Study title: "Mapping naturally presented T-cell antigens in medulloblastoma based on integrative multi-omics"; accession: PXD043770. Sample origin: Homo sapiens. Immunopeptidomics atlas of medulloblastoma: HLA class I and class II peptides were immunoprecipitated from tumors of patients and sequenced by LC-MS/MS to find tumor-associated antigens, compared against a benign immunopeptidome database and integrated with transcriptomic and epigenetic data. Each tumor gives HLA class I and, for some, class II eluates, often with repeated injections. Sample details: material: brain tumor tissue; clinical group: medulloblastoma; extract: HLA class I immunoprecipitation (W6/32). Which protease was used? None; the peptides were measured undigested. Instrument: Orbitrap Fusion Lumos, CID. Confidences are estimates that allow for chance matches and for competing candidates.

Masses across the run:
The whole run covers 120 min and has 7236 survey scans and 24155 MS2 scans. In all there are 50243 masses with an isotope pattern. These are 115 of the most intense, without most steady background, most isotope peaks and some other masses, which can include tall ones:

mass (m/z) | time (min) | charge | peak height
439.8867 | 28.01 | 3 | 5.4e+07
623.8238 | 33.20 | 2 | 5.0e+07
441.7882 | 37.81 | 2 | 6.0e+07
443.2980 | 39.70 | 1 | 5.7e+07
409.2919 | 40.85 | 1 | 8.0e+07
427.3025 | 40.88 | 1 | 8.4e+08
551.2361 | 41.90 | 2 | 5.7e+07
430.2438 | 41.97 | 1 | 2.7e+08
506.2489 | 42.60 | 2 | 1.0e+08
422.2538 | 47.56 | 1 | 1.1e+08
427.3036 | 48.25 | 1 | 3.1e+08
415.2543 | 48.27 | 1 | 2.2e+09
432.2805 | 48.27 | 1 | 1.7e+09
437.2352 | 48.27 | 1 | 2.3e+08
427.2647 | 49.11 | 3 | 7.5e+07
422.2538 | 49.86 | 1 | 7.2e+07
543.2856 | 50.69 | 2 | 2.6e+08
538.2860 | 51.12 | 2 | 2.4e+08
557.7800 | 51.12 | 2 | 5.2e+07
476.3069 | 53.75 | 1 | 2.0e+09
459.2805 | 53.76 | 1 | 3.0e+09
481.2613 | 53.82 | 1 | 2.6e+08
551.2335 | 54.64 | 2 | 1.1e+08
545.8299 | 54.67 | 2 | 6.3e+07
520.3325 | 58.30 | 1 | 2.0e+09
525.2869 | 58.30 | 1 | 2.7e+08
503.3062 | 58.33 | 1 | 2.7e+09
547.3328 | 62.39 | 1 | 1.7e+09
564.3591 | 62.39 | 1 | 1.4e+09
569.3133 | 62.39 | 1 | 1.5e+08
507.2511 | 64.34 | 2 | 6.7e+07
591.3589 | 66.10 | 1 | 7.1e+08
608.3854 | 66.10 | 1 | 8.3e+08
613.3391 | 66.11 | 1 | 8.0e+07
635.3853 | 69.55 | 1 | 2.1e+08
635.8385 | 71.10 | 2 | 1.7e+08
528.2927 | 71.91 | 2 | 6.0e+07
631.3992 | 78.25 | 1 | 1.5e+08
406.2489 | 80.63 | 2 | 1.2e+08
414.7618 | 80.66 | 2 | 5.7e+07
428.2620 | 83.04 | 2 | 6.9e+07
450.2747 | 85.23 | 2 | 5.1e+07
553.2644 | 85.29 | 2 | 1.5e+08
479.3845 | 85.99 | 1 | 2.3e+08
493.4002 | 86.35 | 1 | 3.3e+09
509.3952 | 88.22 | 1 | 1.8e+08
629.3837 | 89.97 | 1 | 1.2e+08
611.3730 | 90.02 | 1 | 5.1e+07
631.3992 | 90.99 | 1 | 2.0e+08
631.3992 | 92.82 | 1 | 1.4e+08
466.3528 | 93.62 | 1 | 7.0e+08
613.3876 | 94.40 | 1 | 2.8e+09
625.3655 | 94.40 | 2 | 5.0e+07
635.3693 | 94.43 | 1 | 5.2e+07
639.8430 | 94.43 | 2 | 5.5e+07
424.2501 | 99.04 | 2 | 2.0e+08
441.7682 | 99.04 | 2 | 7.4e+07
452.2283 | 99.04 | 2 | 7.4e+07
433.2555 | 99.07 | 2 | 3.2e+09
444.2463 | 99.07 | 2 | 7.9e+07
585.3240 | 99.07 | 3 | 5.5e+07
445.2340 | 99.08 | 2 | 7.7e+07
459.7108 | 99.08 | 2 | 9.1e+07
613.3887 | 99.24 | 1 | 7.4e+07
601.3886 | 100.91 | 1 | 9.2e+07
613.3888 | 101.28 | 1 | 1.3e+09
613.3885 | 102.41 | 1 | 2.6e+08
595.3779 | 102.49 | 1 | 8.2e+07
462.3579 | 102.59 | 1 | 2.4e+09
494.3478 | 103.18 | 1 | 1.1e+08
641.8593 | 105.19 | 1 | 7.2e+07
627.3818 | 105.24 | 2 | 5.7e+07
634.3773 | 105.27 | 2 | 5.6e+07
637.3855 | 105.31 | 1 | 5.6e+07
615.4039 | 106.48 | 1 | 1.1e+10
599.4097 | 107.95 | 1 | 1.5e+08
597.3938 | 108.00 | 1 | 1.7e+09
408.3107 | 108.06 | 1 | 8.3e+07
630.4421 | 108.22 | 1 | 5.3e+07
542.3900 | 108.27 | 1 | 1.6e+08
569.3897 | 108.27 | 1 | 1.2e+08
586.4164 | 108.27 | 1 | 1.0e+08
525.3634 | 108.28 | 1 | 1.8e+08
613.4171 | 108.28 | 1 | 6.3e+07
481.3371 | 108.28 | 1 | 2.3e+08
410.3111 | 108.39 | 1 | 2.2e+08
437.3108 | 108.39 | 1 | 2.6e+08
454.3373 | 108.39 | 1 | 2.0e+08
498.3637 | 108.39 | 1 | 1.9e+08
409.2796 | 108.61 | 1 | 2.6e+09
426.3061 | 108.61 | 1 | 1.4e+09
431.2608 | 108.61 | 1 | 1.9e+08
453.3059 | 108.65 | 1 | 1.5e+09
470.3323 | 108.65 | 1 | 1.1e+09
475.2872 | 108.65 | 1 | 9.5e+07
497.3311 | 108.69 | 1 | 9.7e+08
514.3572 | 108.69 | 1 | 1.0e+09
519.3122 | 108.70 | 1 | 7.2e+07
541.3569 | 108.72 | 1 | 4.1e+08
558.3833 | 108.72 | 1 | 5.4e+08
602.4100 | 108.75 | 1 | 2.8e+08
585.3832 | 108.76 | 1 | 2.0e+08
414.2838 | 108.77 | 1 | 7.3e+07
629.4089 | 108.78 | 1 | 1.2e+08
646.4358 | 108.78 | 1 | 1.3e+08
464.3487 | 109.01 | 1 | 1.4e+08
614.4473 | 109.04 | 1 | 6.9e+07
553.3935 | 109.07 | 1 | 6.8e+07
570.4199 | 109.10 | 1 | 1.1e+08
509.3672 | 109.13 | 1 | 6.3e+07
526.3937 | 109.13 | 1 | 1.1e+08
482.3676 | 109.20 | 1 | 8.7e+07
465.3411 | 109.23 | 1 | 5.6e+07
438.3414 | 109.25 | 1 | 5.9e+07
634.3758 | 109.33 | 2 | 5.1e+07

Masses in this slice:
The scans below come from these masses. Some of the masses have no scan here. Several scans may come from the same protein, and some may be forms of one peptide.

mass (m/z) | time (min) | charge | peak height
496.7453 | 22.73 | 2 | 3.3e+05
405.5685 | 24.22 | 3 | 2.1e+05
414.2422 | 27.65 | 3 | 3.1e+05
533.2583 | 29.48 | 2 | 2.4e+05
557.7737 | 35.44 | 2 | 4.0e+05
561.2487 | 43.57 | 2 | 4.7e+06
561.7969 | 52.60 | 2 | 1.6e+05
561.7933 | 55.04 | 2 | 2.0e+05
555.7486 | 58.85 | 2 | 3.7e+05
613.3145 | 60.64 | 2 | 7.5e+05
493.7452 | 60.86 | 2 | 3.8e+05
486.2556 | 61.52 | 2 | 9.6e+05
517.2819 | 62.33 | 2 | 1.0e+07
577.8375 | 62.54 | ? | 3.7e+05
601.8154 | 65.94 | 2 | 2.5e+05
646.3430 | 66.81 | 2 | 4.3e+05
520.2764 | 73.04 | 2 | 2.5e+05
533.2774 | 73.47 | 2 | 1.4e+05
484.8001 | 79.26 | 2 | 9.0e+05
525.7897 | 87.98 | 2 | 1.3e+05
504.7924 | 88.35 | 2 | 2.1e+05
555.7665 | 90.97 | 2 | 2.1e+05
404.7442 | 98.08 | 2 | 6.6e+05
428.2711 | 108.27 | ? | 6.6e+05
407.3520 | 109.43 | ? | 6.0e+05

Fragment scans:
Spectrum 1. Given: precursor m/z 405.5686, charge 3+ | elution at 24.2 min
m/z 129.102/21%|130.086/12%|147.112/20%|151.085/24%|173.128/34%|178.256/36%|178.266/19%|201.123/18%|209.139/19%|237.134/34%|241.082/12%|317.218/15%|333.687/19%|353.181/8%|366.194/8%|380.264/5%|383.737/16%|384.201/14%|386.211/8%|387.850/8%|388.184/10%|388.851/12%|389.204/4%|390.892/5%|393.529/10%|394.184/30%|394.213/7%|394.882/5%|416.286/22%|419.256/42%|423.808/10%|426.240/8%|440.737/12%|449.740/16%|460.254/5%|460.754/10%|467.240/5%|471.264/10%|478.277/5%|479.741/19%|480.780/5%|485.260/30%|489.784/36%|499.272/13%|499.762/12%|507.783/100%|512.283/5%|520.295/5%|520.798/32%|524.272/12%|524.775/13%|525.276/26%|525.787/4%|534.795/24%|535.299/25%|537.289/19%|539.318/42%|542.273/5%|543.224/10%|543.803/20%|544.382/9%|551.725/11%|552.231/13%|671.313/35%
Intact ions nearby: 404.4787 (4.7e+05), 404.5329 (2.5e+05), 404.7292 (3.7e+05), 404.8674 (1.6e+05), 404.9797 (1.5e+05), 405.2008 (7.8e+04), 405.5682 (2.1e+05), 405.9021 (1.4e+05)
What each peak is:
- y1 +K, 147.11
- y3 +AV, 317.22
- y4 +V, 416.29
- y5 +K, 544.38
- y9++, 489.78
- y10++ +V, 539.32
- b2 +HV, 237.13
- b3 +F, 384.20
- b5 +TG, 542.27
- b6 +E, 671.31
- b8++ +KV, 449.74
- b10++ +AV, 534.80
- y1-H2O, 129.10
- y1-NH3, 130.09
- y9-H2O++, 480.78
- b3-H2O, 366.19
- b4-H2O, 467.24
- b8-H2O++, 440.74
- b10-H2O++, 525.79
- a2, 209.14
- b10++ isotope, 535.30
Proposed peptide: HVFTGEKVAVK (near certain, 99%)
Source protein: SNF-related serine/threonine-protein kinase (SNRK, Q9NRH2)

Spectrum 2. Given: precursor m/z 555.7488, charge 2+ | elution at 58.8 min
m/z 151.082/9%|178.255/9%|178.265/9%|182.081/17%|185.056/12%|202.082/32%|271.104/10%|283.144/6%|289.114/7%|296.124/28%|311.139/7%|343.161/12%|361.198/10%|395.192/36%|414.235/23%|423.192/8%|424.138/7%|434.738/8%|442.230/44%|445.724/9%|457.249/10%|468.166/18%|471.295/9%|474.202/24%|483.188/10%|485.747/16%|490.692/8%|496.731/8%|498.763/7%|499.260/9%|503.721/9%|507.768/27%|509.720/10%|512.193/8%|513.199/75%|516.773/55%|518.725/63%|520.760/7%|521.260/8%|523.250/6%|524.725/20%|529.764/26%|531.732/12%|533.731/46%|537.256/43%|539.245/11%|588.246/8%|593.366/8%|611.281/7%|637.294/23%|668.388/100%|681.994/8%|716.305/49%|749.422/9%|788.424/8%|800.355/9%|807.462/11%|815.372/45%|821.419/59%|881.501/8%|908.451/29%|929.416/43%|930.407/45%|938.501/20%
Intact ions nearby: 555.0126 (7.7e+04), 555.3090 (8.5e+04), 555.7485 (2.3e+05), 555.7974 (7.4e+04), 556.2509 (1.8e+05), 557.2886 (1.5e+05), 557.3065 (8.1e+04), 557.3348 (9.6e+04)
What each peak is:
- y1 +Y, 182.08
- y2 +N, 296.12
- y3 +V, 395.19
- y4 +Q, 523.25
- y6 +GG, 637.29
- y7 +Y, 800.36
- b2 +FY, 311.14
- b3 +Y, 474.20
- b5 +GG, 588.25
- b6 +Q, 716.31
- b7 +V, 815.37
- b8 +N, 929.42
- a2, 283.14
Proposed peptide: FYYGGQVNY (near certain, 99%)
Source protein: Protein mono-ADP-ribosyltransferase PARP8 (PARP8, Q8N3A8)

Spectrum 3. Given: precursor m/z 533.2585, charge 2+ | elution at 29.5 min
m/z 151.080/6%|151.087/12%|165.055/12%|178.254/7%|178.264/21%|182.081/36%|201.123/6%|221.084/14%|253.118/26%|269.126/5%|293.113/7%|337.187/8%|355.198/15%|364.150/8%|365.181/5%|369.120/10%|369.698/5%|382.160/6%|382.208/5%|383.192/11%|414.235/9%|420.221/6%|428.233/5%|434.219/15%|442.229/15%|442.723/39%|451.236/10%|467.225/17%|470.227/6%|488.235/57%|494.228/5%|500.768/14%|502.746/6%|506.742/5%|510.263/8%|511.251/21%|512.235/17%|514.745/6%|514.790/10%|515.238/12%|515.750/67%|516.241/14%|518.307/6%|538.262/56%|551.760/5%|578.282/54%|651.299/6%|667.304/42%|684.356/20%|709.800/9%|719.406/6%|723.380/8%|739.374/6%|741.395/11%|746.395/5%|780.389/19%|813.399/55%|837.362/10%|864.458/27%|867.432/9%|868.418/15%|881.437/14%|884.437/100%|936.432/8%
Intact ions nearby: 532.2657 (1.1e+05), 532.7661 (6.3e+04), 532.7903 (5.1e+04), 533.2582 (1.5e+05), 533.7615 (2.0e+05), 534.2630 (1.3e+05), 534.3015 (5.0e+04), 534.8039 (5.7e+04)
What each peak is:
- y1 +Y, 182.08
- y2 +A, 253.12
- y3 +E, 382.16
- y5 +PV, 578.28
- b4, 488.24
- b6 +PV, 684.36
- b7 +E, 813.40
- b8 +A, 884.44
- b8++, 442.72
- y3-H2O, 364.15
- b4-H2O, 470.23
Proposed peptide: KETEPVEAY (near certain, 99%)
Source protein: Microtubule-associated protein 1B (MAP1B, P46821)

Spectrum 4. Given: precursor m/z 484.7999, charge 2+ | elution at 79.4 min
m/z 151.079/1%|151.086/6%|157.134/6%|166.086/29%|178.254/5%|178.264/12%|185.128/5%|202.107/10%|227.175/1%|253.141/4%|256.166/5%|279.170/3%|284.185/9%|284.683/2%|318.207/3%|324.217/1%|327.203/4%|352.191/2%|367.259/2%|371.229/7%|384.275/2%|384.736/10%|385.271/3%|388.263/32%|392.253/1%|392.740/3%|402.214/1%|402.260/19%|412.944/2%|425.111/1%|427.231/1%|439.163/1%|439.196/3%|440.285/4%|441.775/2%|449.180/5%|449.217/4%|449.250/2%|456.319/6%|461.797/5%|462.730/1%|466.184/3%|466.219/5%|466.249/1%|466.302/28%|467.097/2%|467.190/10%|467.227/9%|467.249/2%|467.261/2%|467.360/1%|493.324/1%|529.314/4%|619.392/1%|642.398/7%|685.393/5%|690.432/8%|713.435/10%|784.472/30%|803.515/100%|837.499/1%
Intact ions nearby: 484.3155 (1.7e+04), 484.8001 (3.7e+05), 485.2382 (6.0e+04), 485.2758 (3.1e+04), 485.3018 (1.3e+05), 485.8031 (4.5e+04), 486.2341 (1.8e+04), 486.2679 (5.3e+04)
What each peak is:
- y1 +F, 166.09
- y2 +L, 279.17
- y4 +IH, 529.31
- y5 +L, 642.40
- b3 +LVN, 327.20
- b4 +L, 440.29
- b6 +IH, 690.43
- b7 +L, 803.52
- b7++, 402.26
Proposed peptide: LVNLIHLF (toss-up, 50%)
Source protein: Pannexin-2 (PANX2, Q96RD6), if the peptide is right

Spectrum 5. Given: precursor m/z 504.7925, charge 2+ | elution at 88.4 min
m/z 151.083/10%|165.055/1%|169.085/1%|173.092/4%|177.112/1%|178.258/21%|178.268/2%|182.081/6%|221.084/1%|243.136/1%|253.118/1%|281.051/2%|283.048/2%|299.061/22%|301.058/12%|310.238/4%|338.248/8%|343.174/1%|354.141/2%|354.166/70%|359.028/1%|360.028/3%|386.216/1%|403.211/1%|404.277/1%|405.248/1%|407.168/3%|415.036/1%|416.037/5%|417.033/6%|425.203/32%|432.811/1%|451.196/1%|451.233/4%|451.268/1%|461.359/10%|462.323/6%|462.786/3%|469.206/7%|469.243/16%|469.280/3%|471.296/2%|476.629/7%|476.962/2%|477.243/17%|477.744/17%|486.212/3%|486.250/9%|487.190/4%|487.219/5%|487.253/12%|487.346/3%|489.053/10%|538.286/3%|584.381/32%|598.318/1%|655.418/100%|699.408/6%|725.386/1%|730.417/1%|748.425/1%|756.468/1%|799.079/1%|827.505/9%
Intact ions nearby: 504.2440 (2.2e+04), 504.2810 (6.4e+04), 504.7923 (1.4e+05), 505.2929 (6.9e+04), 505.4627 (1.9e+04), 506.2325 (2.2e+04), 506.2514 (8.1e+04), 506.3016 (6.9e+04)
What each peak is:
- y1 +Y, 182.08
- y2 +A, 253.12
- y3 +T, 354.17
- y4 +A, 425.20
- y5 +L, 538.29
- y7 +PL, 748.43
- b4, 471.30
- b5 +L, 584.38
- b6 +A, 655.42
- b7 +T, 756.47
- b8 +A, 827.51
- y7-H2O, 730.42
- internal AT, 173.09
Proposed peptide: LFPLLATAY (near certain, 99%)
Source protein: Peroxisomal acyl-coenzyme A oxidase 1 (ACOX1, Q15067)

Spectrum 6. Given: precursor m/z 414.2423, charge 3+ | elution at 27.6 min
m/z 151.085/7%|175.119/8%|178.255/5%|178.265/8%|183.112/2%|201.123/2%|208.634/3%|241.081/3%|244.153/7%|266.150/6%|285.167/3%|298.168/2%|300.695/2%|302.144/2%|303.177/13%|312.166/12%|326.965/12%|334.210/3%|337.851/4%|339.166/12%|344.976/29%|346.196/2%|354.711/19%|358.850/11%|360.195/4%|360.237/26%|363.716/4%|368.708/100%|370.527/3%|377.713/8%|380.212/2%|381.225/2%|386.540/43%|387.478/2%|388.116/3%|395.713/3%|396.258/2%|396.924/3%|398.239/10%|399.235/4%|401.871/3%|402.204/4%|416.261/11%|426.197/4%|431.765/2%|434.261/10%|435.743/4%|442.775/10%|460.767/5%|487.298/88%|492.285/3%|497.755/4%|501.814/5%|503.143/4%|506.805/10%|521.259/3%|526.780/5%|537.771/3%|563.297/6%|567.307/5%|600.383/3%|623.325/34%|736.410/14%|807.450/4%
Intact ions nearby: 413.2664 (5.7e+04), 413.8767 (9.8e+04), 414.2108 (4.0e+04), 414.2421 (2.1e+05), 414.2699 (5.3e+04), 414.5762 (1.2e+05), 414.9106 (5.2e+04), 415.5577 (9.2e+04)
What each peak is:
- y1 +R, 175.12
- y2 +Q, 303.18
- y3 +I, 416.26
- y3++, 208.63
- y4 +A, 487.30
- y4++, 244.15
- y5 +L, 600.38
- y5++, 300.70
- y7++ +RQ, 442.78
- y8++ +Q, 506.81
- b6++, 377.71
- y2-H2O, 285.17
- y3-NH3, 399.24
- y7-NH3++, 434.26
- b3-H2O, 339.17
- b5-H2O, 623.33
- b5-H2O++, 312.17
- b6-H2O, 736.41
- b6-H2O++, 368.71
- b7-H2O, 807.45
- b8-H2O++, 460.77
- a2, 201.12
Proposed peptide: EVQRQLAIQR (near certain, 99%)
Source protein: Hepatocyte growth factor-regulated tyrosine kinase substrate (HGS, O14964)

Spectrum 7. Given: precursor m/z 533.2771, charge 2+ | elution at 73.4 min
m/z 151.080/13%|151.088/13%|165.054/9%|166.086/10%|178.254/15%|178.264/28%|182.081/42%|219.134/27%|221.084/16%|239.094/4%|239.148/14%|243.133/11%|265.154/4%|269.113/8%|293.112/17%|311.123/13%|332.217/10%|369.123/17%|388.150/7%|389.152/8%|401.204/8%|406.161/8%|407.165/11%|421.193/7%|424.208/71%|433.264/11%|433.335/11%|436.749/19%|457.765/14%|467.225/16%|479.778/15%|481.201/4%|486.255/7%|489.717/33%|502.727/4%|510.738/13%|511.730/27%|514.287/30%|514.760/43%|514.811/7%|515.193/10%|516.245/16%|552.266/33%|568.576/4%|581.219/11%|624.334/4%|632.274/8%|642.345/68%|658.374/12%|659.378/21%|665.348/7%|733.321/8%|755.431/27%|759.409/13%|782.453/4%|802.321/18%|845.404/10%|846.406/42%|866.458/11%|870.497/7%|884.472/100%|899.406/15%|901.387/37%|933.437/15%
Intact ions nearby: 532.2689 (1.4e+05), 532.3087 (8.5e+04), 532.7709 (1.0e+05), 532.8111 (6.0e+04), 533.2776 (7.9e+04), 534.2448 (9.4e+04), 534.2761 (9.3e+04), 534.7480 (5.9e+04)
What each peak is:
- y1 +Y, 182.08
- y2 +E, 311.12
- y3 +L, 424.21
- y4 +Q, 552.27
- y5 +L, 665.35
- b4, 401.20
- b5 +L, 514.29
- b6 +Q, 642.35
- b7 +L, 755.43
- b8 +E, 884.47
- y2-H2O, 293.11
- b6-H2O, 624.33
- b8-H2O, 866.46
Proposed peptide: TLADLQLEY (near certain, 99%)
Source protein: Aldo-keto reductase family 1 member A1 (AKR1A1, P14550)
Further peaks fit a co-eluting peptide: EEFPQTLSL, 2+, precursor 532.27. Ions: y2 219.13, y3 332.22, b3 406.16, y4 433.26, y6 658.37, b7 845.40

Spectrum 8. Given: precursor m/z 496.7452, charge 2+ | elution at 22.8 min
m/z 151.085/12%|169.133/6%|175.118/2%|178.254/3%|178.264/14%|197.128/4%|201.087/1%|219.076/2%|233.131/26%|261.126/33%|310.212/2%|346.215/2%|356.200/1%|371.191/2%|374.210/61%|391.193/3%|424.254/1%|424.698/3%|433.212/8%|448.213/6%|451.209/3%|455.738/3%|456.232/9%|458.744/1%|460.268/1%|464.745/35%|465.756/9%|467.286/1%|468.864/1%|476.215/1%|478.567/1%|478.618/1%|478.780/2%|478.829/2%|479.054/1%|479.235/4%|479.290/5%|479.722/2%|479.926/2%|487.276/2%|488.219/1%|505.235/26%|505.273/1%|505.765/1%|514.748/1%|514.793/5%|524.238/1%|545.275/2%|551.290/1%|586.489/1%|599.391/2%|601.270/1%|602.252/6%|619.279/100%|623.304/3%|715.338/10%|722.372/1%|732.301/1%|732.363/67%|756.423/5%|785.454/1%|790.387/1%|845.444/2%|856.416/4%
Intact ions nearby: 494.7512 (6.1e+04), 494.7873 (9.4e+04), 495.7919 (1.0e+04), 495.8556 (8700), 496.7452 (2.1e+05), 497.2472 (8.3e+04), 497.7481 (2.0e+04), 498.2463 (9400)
What each peak is:
- y1 +R, 175.12
- y3 +SE, 391.19
- y4 +G, 448.21
- y5 +G, 505.24
- y6 +N, 619.28
- y7 +I, 732.36
- y8 +L, 845.44
- b2 +M[Oxidation]L, 261.13
- b3 +I, 374.21
- b5 +NG, 545.28
- y6-H2O, 601.27
- y6-NH3, 602.25
- y7-NH3, 715.34
- b2-CH4SO, 197.13
- b3-CH4SO, 310.21
- b3-H2O, 356.20
- b4-CH4SO, 424.25
- a2, 233.13
- a3, 346.22
- precursor-CH4SO++, 464.75
Proposed peptide: M[Oxidation]LINGGSER (near certain, 99%)
Source protein: Microtubule-associated protein 1B (MAP1B, P46821)

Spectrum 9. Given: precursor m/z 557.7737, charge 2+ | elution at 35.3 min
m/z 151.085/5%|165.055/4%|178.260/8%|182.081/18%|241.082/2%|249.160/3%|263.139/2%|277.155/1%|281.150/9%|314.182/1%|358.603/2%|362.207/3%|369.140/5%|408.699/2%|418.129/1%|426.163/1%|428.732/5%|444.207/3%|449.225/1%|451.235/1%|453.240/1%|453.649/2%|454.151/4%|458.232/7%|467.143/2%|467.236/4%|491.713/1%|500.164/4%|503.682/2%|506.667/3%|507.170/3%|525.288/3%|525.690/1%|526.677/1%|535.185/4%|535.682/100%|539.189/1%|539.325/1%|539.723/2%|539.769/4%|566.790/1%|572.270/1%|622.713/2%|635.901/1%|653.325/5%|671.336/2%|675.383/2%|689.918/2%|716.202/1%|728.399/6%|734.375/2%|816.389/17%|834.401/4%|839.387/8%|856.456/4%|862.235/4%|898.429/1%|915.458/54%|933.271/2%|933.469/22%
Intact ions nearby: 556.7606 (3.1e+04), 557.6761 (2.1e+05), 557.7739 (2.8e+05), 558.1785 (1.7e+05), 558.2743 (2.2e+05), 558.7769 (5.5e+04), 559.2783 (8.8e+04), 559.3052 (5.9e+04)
What each peak is:
- y1 +Y, 182.08
- y2 +V, 281.15
- y6, 728.40
- y7 +Q, 856.46
- y7++, 428.73
- b5, 572.27
- b6 +V, 671.34
- b7 +Y, 834.40
- b8 +V, 933.47
- b8++, 467.24
- y2-H2O, 263.14
- b2-H2O, 241.08
- b3-H2O, 369.14
- b4-H2O, 426.16
- b6-H2O, 653.33
- b7-H2O, 816.39
- b7-H2O++, 408.70
- b8-H2O, 915.46
- b8-H2O++, 458.23
- internal QGK, 314.18
- internal VYV, 362.21
Proposed peptide: EEQGKVYVY (near certain, 99%)
Source protein: Integrin alpha-1 (ITGA1, P56199)

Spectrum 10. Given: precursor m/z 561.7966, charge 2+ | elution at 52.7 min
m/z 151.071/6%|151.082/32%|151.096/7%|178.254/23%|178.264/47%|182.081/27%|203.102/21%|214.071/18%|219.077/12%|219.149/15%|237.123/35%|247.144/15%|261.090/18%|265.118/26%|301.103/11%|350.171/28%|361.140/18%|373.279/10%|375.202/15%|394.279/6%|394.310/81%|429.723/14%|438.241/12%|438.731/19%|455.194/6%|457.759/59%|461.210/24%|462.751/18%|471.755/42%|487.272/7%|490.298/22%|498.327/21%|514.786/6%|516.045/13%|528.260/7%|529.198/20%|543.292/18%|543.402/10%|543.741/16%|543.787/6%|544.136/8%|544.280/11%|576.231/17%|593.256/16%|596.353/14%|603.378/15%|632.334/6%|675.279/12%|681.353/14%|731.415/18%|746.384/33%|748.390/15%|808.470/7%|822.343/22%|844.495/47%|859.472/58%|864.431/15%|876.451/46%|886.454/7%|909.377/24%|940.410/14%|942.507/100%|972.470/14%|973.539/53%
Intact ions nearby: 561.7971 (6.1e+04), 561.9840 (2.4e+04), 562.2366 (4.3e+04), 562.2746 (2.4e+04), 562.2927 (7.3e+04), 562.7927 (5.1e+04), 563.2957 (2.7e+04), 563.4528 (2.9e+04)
What each peak is:
- y6, 748.39
- y7 +Q, 876.45
- y7++, 438.73
- b2 +FV, 247.14
- b3 +Q, 375.20
- b5 +EK, 632.33
- b6 +V, 731.42
- b7 +L, 844.50
- b8 +E, 973.54
- b8++, 487.27
- y2-H2O, 261.09
- y7-H2O++, 429.72
- a2, 219.15
Proposed peptide: FVQEKVLEM (near certain, 99%)
Source protein: Ras-interacting protein 1 (RASIP1, Q5U651)

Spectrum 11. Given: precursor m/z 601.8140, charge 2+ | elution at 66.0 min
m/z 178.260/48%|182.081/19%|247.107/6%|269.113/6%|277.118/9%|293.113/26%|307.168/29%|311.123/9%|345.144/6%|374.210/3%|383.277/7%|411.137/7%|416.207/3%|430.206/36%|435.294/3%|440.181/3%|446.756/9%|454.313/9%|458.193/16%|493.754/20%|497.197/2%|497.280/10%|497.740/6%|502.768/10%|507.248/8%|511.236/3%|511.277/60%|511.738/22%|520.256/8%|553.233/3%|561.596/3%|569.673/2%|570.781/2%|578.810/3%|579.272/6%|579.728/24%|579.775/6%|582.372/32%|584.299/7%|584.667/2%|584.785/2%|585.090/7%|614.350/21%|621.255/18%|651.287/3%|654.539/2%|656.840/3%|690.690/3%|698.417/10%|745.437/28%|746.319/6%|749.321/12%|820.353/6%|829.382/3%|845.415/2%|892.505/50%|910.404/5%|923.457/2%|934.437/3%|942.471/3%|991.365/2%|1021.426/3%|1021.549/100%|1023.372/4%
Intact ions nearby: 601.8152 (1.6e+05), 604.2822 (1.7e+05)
What each peak is:
- y1 +Y, 182.08
- y2 +E, 311.12
- y3 +F, 458.19
- y4 +Y, 621.26
- y5 +Q, 749.32
- y6 +A, 820.35
- b3 +RLL, 383.28
- b4 +A, 454.31
- b5 +Q, 582.37
- b6 +Y, 745.44
- b7 +F, 892.51
- b7++, 446.76
- b8 +E, 1021.55
- b8++, 511.28
- y2-H2O, 293.11
- y3-H2O, 440.18
- b8-NH3++, 502.77
- internal FE, 277.12
Proposed peptide: RLLAQYFEY (near certain, 99%)
Source protein: Clavesin-2 (CLVS2, Q5SYC1)

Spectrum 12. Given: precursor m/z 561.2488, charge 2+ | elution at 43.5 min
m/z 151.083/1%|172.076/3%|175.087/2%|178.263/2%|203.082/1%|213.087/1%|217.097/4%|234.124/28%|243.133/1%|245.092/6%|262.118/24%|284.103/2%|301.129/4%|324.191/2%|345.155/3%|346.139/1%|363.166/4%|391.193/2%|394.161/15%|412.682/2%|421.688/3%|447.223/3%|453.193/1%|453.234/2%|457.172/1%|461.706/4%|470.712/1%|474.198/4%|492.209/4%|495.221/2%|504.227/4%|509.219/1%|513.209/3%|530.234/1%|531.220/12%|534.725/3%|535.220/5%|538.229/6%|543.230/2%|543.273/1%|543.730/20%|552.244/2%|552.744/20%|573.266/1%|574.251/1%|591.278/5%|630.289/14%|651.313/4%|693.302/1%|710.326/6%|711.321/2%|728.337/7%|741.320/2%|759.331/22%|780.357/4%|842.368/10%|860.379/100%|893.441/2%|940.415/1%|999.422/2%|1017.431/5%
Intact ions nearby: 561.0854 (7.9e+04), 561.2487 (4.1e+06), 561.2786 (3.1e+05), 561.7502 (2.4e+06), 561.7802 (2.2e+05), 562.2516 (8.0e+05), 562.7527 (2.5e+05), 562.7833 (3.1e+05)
What each peak is:
- y3 +PDY, 394.16
- y4 +H, 531.22
- y5 +V, 630.29
- y6 +E, 759.33
- y7 +T, 860.38
- y8++ +F, 504.23
- b2 +NF, 262.12
- b3 +T, 363.17
- b4 +E, 492.21
- b5 +V, 591.28
- b6 +H, 728.34
- b8 +PD, 940.42
- b8++, 470.71
- y4-H2O, 513.21
- y6-H2O, 741.32
- y7-H2O, 842.37
- y7-H2O++, 421.69
- y8-H2O++, 495.22
- b2-NH3, 245.09
- b3-H2O, 345.16
- b3-NH3, 346.14
- b4-H2O, 474.20
- b5-H2O, 573.27
- b5-NH3, 574.25
- b6-H2O, 710.33
- b8-H2O++, 461.71
- a2, 234.12
- precursor-H2O++, 552.24
- internal PD, 213.09
Proposed peptide: NFTEVHPDY (near certain, 99%)
Source protein: Catalase (CAT, P04040)
Further peaks fit a co-eluting peptide: EVIEIM[Oxidation]TDR, 2+, precursor 561.28. Ions: y3 391.19, y4 538.23, y5 651.31, y6 780.36, y7 893.44

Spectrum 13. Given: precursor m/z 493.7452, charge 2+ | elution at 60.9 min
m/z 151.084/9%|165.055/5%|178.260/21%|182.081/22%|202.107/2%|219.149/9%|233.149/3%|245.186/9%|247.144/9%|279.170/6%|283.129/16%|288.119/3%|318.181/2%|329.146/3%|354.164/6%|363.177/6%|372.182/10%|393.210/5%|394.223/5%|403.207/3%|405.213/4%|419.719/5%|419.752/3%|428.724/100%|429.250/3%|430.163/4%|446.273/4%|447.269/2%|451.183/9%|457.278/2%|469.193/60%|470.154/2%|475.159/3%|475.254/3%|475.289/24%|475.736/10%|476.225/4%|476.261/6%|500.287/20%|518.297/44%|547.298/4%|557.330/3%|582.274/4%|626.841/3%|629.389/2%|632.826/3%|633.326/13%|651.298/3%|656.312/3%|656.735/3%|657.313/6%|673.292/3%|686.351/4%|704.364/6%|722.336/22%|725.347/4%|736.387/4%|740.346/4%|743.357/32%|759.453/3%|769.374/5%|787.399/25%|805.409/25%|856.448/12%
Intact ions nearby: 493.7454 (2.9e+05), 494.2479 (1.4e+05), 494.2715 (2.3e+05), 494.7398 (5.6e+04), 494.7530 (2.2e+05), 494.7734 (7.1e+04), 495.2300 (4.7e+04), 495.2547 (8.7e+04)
What each peak is:
- y1 +Y, 182.08
- y2 +T, 283.13
- y3 +A, 354.16
- y4 +D, 469.19
- y5 +I, 582.27
- y7 +AS, 740.35
- b2 +FV, 247.14
- b3 +A, 318.18
- b4 +S, 405.21
- b5 +I, 518.30
- b6 +D, 633.33
- b7 +A, 704.36
- b8 +T, 805.41
- y4-H2O, 451.18
- y6-H2O, 651.30
- y7-H2O, 722.34
- b5-H2O, 500.29
- b7-H2O, 686.35
- b8-H2O, 787.40
- a2, 219.15
- internal DAT, 288.12
Proposed peptide: FVASIDATY (near certain, 99%)
Source protein: DNA replication licensing factor MCM3 (MCM3, P25205)

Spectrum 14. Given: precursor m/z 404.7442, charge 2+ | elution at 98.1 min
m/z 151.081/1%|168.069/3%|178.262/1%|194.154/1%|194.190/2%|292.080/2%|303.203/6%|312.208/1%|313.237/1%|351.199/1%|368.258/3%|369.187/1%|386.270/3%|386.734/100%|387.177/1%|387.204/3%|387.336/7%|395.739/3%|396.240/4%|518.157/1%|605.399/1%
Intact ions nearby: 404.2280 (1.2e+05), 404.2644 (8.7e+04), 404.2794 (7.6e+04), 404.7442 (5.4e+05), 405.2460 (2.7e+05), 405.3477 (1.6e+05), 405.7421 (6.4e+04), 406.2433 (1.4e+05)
What each peak is: no assignments
Proposed peptide: not identified

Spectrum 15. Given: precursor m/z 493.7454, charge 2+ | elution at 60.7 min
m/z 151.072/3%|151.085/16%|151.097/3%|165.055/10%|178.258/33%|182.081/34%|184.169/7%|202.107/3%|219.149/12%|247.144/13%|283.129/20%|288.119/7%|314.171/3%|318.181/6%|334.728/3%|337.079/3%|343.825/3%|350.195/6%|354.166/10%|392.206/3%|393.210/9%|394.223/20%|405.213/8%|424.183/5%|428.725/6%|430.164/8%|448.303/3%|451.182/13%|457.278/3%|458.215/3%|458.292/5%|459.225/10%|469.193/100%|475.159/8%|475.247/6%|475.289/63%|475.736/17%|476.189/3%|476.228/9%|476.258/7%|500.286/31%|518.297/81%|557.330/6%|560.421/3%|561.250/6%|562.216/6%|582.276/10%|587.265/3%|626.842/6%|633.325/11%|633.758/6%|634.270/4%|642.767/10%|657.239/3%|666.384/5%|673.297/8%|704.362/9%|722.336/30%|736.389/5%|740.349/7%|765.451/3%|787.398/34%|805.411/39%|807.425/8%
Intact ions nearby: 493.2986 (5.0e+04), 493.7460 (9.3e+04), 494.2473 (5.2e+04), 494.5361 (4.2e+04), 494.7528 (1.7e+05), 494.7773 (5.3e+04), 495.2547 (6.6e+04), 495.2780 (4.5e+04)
The same precursor as scan 13 and at about the same time. Shared peaks include that scan's b7, b8, y1, y2, y3, y4, y5 and y7.
What each peak is:
- y1 +Y, 182.08
- y2 +T, 283.13
- y3 +A, 354.17
- y4 +D, 469.19
- y5 +I, 582.28
- y7 +AS, 740.35
- b2 +FV, 247.14
- b3 +A, 318.18
- b4 +S, 405.21
- b5 +I, 518.30
- b6 +D, 633.33
- b7 +A, 704.36
- b8 +T, 805.41
- y4-H2O, 451.18
- y7-H2O, 722.34
- b5-H2O, 500.29
- b8-H2O, 787.40
- a2, 219.15
- internal DAT, 288.12
Proposed peptide: FVASIDATY (near certain, 99%)
Source protein: DNA replication licensing factor MCM3 (MCM3, P25205)

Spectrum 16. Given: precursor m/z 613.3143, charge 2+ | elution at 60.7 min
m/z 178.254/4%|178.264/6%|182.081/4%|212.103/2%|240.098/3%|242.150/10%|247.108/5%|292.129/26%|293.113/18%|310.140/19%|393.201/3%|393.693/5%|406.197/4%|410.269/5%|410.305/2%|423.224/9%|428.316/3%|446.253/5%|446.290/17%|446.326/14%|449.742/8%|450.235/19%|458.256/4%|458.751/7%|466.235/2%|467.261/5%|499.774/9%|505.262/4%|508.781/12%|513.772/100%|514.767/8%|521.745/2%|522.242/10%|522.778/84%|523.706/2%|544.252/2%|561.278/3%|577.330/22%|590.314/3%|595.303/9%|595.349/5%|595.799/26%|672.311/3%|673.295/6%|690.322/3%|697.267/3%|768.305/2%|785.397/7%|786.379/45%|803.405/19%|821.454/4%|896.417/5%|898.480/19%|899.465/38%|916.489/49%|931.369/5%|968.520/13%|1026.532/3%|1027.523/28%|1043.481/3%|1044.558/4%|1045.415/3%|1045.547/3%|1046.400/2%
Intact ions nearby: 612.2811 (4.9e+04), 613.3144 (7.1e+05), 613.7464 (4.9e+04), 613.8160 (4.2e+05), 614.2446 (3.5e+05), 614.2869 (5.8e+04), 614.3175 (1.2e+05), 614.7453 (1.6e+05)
What each peak is:
- y1 +Y, 182.08
- y2 +Q, 310.14
- y3 +L, 423.22
- y6 +REL, 821.45
- y7 +F, 968.52
- b4, 561.28
- b5 +E, 690.32
- b6 +L, 803.41
- b7 +L, 916.49
- b7++, 458.75
- b8 +Q, 1044.56
- b8++, 522.78
- y2-H2O, 292.13
- y2-NH3, 293.11
- y3-NH3, 406.20
- b2-H2O, 240.10
- b4-NH3, 544.25
- b5-H2O, 672.31
- b5-NH3, 673.30
- b6-H2O, 785.40
- b6-NH3, 786.38
- b6-H2O++, 393.20
- b6-NH3++, 393.69
- b7-H2O, 898.48
- b7-NH3, 899.47
- b7-H2O++, 449.74
- b7-NH3++, 450.24
- b8-H2O, 1026.53
- b8-NH3, 1027.52
- b8-H2O++, 513.77
- internal LQ, 242.15
Proposed peptide: QEFRELLQY (near certain, 99%)
Source protein: Myomegalin (PDE4DIP, Q5VU43)

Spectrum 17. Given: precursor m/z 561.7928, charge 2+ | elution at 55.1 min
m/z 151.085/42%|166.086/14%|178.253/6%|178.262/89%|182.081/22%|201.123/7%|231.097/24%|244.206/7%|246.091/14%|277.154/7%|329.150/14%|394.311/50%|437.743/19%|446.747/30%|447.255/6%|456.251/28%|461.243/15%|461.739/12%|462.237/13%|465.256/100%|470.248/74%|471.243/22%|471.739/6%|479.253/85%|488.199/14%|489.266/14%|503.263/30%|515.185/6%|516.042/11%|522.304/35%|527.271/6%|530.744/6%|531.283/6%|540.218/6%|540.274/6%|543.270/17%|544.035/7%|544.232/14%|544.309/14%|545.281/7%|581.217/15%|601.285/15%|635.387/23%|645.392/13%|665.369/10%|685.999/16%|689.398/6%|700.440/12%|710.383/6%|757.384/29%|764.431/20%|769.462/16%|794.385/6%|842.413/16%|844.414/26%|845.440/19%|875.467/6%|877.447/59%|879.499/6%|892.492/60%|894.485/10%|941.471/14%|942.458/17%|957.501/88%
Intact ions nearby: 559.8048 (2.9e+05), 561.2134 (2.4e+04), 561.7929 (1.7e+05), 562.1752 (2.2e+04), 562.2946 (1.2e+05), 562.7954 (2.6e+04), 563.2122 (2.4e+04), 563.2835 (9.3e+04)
What each peak is:
- y1 +F, 166.09
- y4 +RSL, 522.30
- y5 +I, 635.39
- y6 +E, 764.43
- y7 +Q, 892.49
- y7++, 446.75
- b2 +TE, 231.10
- b4 +QE, 488.20
- b5 +I, 601.29
- b6 +R, 757.38
- b7 +S, 844.41
- b8 +L, 957.50
- b8++, 479.25
- y7-NH3, 875.47
- y7-H2O++, 437.74
- b8-H2O++, 470.25
Proposed peptide: TEQEIRSLF (near certain, 99%)
Source protein: RNA-binding protein 4 (RBM4, Q9BWF3) (or a close relative)

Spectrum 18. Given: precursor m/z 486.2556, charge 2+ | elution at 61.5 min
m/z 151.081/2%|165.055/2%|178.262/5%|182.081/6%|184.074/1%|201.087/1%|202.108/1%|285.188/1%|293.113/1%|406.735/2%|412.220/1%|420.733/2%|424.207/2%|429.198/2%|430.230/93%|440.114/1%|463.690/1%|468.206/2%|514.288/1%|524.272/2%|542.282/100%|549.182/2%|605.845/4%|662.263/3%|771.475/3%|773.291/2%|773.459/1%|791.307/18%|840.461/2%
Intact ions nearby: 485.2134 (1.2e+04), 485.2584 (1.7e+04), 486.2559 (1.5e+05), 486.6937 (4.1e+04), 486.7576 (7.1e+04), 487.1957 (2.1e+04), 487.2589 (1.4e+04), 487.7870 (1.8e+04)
What each peak is:
- y4, 430.23
- b2 +AE, 201.09
- b4 +LD, 429.20
- b5 +I, 542.28
- y4-H2O, 412.22
- b5-H2O, 524.27
- a5, 514.29
Proposed peptide: AELDIPQSV (very likely, 90%)
Source protein: Putative lipid scramblase CLPTM1 (CLPTM1, O96005)

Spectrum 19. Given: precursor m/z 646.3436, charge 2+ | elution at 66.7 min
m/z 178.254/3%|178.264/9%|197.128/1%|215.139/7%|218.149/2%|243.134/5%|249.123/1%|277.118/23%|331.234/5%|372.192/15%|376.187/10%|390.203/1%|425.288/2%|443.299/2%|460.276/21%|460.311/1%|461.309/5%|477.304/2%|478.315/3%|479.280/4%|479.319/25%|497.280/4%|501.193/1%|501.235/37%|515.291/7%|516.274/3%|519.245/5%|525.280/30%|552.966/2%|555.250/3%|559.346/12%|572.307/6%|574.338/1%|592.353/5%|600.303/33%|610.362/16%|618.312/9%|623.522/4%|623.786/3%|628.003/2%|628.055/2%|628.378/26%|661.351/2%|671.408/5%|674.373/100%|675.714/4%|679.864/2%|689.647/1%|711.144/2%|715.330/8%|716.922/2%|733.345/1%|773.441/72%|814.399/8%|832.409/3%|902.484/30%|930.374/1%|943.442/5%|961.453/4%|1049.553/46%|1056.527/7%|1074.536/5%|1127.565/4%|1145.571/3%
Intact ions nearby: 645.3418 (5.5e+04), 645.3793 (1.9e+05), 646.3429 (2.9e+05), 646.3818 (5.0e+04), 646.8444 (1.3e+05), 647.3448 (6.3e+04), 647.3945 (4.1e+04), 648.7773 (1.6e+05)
What each peak is:
- y2 +AK, 218.15
- y3 +I, 331.23
- y4 +E, 460.28
- y5 +V, 559.35
- y6 +D, 674.37
- y7 +V, 773.44
- y8 +E, 902.48
- y9 +F, 1049.55
- y9++, 525.28
- b2 +EI, 243.13
- b3 +F, 390.20
- b4 +E, 519.25
- b5 +V, 618.31
- b6 +D, 733.35
- b7 +V, 832.41
- b8 +E, 961.45
- b9 +I, 1074.54
- b10 +A, 1145.57
- y9-H2O++, 516.27
- b3-H2O, 372.19
- b4-H2O, 501.24
- b5-H2O, 600.30
- b6-H2O, 715.33
- b7-H2O, 814.40
- b8-H2O, 943.44
- b9-H2O, 1056.53
- b10-H2O, 1127.57
- a2, 215.14
- internal FE-CO, 249.12
- internal FE, 277.12
- internal FEV, 376.19
Proposed peptide: EIFEVDVEIAK (near certain, 99%)
Source protein: S-phase kinase-associated protein 1 (SKP1, P63208)

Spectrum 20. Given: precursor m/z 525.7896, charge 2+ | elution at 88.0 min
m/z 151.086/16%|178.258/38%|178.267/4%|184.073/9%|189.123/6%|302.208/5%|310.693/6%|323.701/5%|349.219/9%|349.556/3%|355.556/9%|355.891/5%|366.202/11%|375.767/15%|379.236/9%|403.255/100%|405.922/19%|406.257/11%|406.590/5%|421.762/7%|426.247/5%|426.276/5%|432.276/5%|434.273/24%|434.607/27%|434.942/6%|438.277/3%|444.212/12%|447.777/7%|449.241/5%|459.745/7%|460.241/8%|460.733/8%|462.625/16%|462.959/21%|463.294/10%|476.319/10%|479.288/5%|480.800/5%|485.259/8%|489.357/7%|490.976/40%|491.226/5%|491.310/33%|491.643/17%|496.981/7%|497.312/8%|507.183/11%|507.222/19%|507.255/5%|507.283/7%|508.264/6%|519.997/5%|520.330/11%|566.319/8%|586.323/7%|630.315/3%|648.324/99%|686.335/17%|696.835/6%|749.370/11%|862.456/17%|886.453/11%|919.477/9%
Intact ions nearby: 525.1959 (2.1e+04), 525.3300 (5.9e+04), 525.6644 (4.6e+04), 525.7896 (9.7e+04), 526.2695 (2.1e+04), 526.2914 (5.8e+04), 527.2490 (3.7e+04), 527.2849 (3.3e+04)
What each peak is:
- y2 +GL, 189.12
- y3 +L, 302.21
- y4 +T, 403.26
- y5 +Y, 566.32
- b4, 485.26
- b5 +Y, 648.32
- b6 +T, 749.37
- b7 +L, 862.46
- b8 +G, 919.48
- b5-H2O, 630.32
Proposed peptide: EEILYTLGL (near certain, 99%)
Source protein: Cell division cycle and apoptosis regulator protein 1 (CCAR1, Q8IX12)

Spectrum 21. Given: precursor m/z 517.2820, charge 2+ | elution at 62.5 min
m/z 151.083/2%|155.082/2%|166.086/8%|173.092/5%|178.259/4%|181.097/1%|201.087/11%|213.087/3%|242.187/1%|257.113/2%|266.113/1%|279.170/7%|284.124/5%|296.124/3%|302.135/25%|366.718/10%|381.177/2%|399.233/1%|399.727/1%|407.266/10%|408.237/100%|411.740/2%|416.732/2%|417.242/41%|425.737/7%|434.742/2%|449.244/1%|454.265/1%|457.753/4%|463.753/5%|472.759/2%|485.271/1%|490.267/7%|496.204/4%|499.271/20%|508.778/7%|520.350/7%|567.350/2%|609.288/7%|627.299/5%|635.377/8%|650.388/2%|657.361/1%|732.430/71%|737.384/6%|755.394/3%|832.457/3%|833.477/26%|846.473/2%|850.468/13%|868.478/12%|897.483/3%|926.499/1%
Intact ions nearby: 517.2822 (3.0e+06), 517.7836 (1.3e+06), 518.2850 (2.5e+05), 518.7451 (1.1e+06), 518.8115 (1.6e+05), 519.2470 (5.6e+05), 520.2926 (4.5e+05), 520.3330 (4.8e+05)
What each peak is:
- y1 +F, 166.09
- y2 +L, 279.17
- y3 +K, 407.27
- y4 +I, 520.35
- y5 +D, 635.38
- y6 +P, 732.43
- y6++, 366.72
- y7 +T, 833.48
- y7++, 417.24
- b2 +AE, 201.09
- b3 +T, 302.14
- b6 +PDI, 627.30
- b7 +K, 755.39
- b8 +L, 868.48
- b8++, 434.74
- y7-H2O++, 408.24
- y8-H2O++, 472.76
- b3-H2O, 284.12
- b4-H2O, 381.18
- b5-H2O, 496.20
- b6-H2O, 609.29
- b7-H2O, 737.38
- b8-H2O, 850.47
- b8-H2O++, 425.74
- a2, 173.09
- internal PD, 213.09
- internal IK, 242.19
- internal PDIK, 454.27
- internal PDIKL, 567.35
Proposed peptide: AETPDIKLF (near certain, 99%)
Source protein: Small ribosomal subunit protein uS7 (RPS5, P46782)

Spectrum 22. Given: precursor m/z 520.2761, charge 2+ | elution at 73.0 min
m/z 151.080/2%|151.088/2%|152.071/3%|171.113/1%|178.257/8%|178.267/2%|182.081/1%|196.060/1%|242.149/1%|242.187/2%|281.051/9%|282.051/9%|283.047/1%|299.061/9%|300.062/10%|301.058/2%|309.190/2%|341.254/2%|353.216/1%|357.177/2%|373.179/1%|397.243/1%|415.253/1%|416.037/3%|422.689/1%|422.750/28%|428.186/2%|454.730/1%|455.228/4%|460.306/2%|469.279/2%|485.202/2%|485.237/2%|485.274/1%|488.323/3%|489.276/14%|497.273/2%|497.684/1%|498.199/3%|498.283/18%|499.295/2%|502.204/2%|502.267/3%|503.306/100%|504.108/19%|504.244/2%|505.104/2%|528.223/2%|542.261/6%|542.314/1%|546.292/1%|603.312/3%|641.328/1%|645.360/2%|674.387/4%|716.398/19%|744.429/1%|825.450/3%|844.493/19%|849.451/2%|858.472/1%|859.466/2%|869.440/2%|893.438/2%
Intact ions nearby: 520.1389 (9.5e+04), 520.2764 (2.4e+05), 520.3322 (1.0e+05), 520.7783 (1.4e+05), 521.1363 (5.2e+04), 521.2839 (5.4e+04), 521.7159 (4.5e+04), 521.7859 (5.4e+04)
What each peak is:
- y1 +Y, 182.08
- y4 +FVN, 542.26
- y5 +V, 641.33
- y7 +VE, 869.44
- b2 +AV, 171.11
- b6, 645.36
- b7 +V, 744.43
- b8 +N, 858.47
- a3, 242.19
Proposed peptide: AVVEVFVNY (very likely, 90%)
Source protein: Protein FAM171B (FAM171B, Q6P995)

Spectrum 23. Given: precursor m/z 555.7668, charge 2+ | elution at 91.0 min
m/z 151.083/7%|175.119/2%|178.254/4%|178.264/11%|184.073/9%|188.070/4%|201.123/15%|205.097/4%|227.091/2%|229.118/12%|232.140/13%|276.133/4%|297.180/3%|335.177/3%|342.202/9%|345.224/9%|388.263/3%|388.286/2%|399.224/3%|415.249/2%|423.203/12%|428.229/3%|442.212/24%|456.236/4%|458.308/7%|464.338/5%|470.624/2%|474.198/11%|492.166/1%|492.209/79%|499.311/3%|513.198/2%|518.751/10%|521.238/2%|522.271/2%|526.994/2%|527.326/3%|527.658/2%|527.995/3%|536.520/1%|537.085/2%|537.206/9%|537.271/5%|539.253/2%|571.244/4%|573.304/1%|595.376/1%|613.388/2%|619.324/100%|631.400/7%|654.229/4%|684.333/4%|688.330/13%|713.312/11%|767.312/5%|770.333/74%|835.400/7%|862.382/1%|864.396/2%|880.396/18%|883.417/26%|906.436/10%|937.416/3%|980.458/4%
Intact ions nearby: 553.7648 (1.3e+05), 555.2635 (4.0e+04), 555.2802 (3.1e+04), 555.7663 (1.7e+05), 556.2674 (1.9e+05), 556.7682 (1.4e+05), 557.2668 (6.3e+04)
What each peak is:
- y1 +W, 205.10
- y2 +A, 276.13
- y3 +F, 423.20
- y4 +V, 522.27
- y5 +P, 619.32
- b5, 492.21
- b7 +PV, 688.33
- b8 +F, 835.40
- b9 +A, 906.44
- b5-H2O, 474.20
Proposed peptide: AESGFPVFAW (near certain, 99%)
Source protein: Adenosylhomocysteinase 3 (AHCYL2, Q96HN2)

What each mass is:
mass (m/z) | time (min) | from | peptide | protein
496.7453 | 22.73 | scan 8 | M[Oxidation]LINGGSER | MAP1B
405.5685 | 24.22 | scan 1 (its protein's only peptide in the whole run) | HVFTGEKVAVK | SNRK (rests on one peptide)
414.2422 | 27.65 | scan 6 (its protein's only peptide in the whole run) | EVQRQLAIQR | HGS (rests on one peptide)
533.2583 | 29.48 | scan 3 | KETEPVEAY | MAP1B
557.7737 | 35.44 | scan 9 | EEQGKVYVY | ITGA1
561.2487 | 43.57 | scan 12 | NFTEVHPDY | CAT
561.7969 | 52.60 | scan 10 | FVQEKVLEM | RASIP1
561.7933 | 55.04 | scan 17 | TEQEIRSLF | RBM4 (or a close relative)
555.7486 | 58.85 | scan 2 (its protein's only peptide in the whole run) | FYYGGQVNY | PARP8 (rests on one peptide)
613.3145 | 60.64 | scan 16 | QEFRELLQY | PDE4DIP
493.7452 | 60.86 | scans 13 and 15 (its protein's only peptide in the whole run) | FVASIDATY | MCM3 (rests on one peptide)
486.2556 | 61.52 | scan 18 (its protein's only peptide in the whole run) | AELDIPQSV | CLPTM1 (rests on one peptide)
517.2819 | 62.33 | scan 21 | AETPDIKLF | RPS5
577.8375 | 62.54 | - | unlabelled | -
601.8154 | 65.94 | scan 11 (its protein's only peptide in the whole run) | RLLAQYFEY | CLVS2 (rests on one peptide)
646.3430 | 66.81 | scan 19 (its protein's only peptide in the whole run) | EIFEVDVEIAK | SKP1 (rests on one peptide)
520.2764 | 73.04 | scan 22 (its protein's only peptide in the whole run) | AVVEVFVNY | FAM171B (rests on one peptide)
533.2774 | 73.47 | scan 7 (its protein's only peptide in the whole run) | TLADLQLEY | AKR1A1 (rests on one peptide)
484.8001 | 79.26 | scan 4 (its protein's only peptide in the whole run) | LVNLIHLF (uncertain) | PANX2, if the peptide is right (rests on one peptide)
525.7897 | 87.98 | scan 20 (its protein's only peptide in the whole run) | EEILYTLGL | CCAR1 (rests on one peptide)
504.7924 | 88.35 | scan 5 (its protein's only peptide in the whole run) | LFPLLATAY | ACOX1 (rests on one peptide)
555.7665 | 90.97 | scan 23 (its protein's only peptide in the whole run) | AESGFPVFAW | AHCYL2 (rests on one peptide)
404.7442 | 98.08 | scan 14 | unlabelled | -
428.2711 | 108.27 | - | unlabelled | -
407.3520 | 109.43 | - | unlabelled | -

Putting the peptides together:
- Scans 3 and 8: 2 peptides of Microtubule-associated protein 1B (MAP1B, P46821). These scans cover residues 282-290 and 868-876 of its 2468 residues.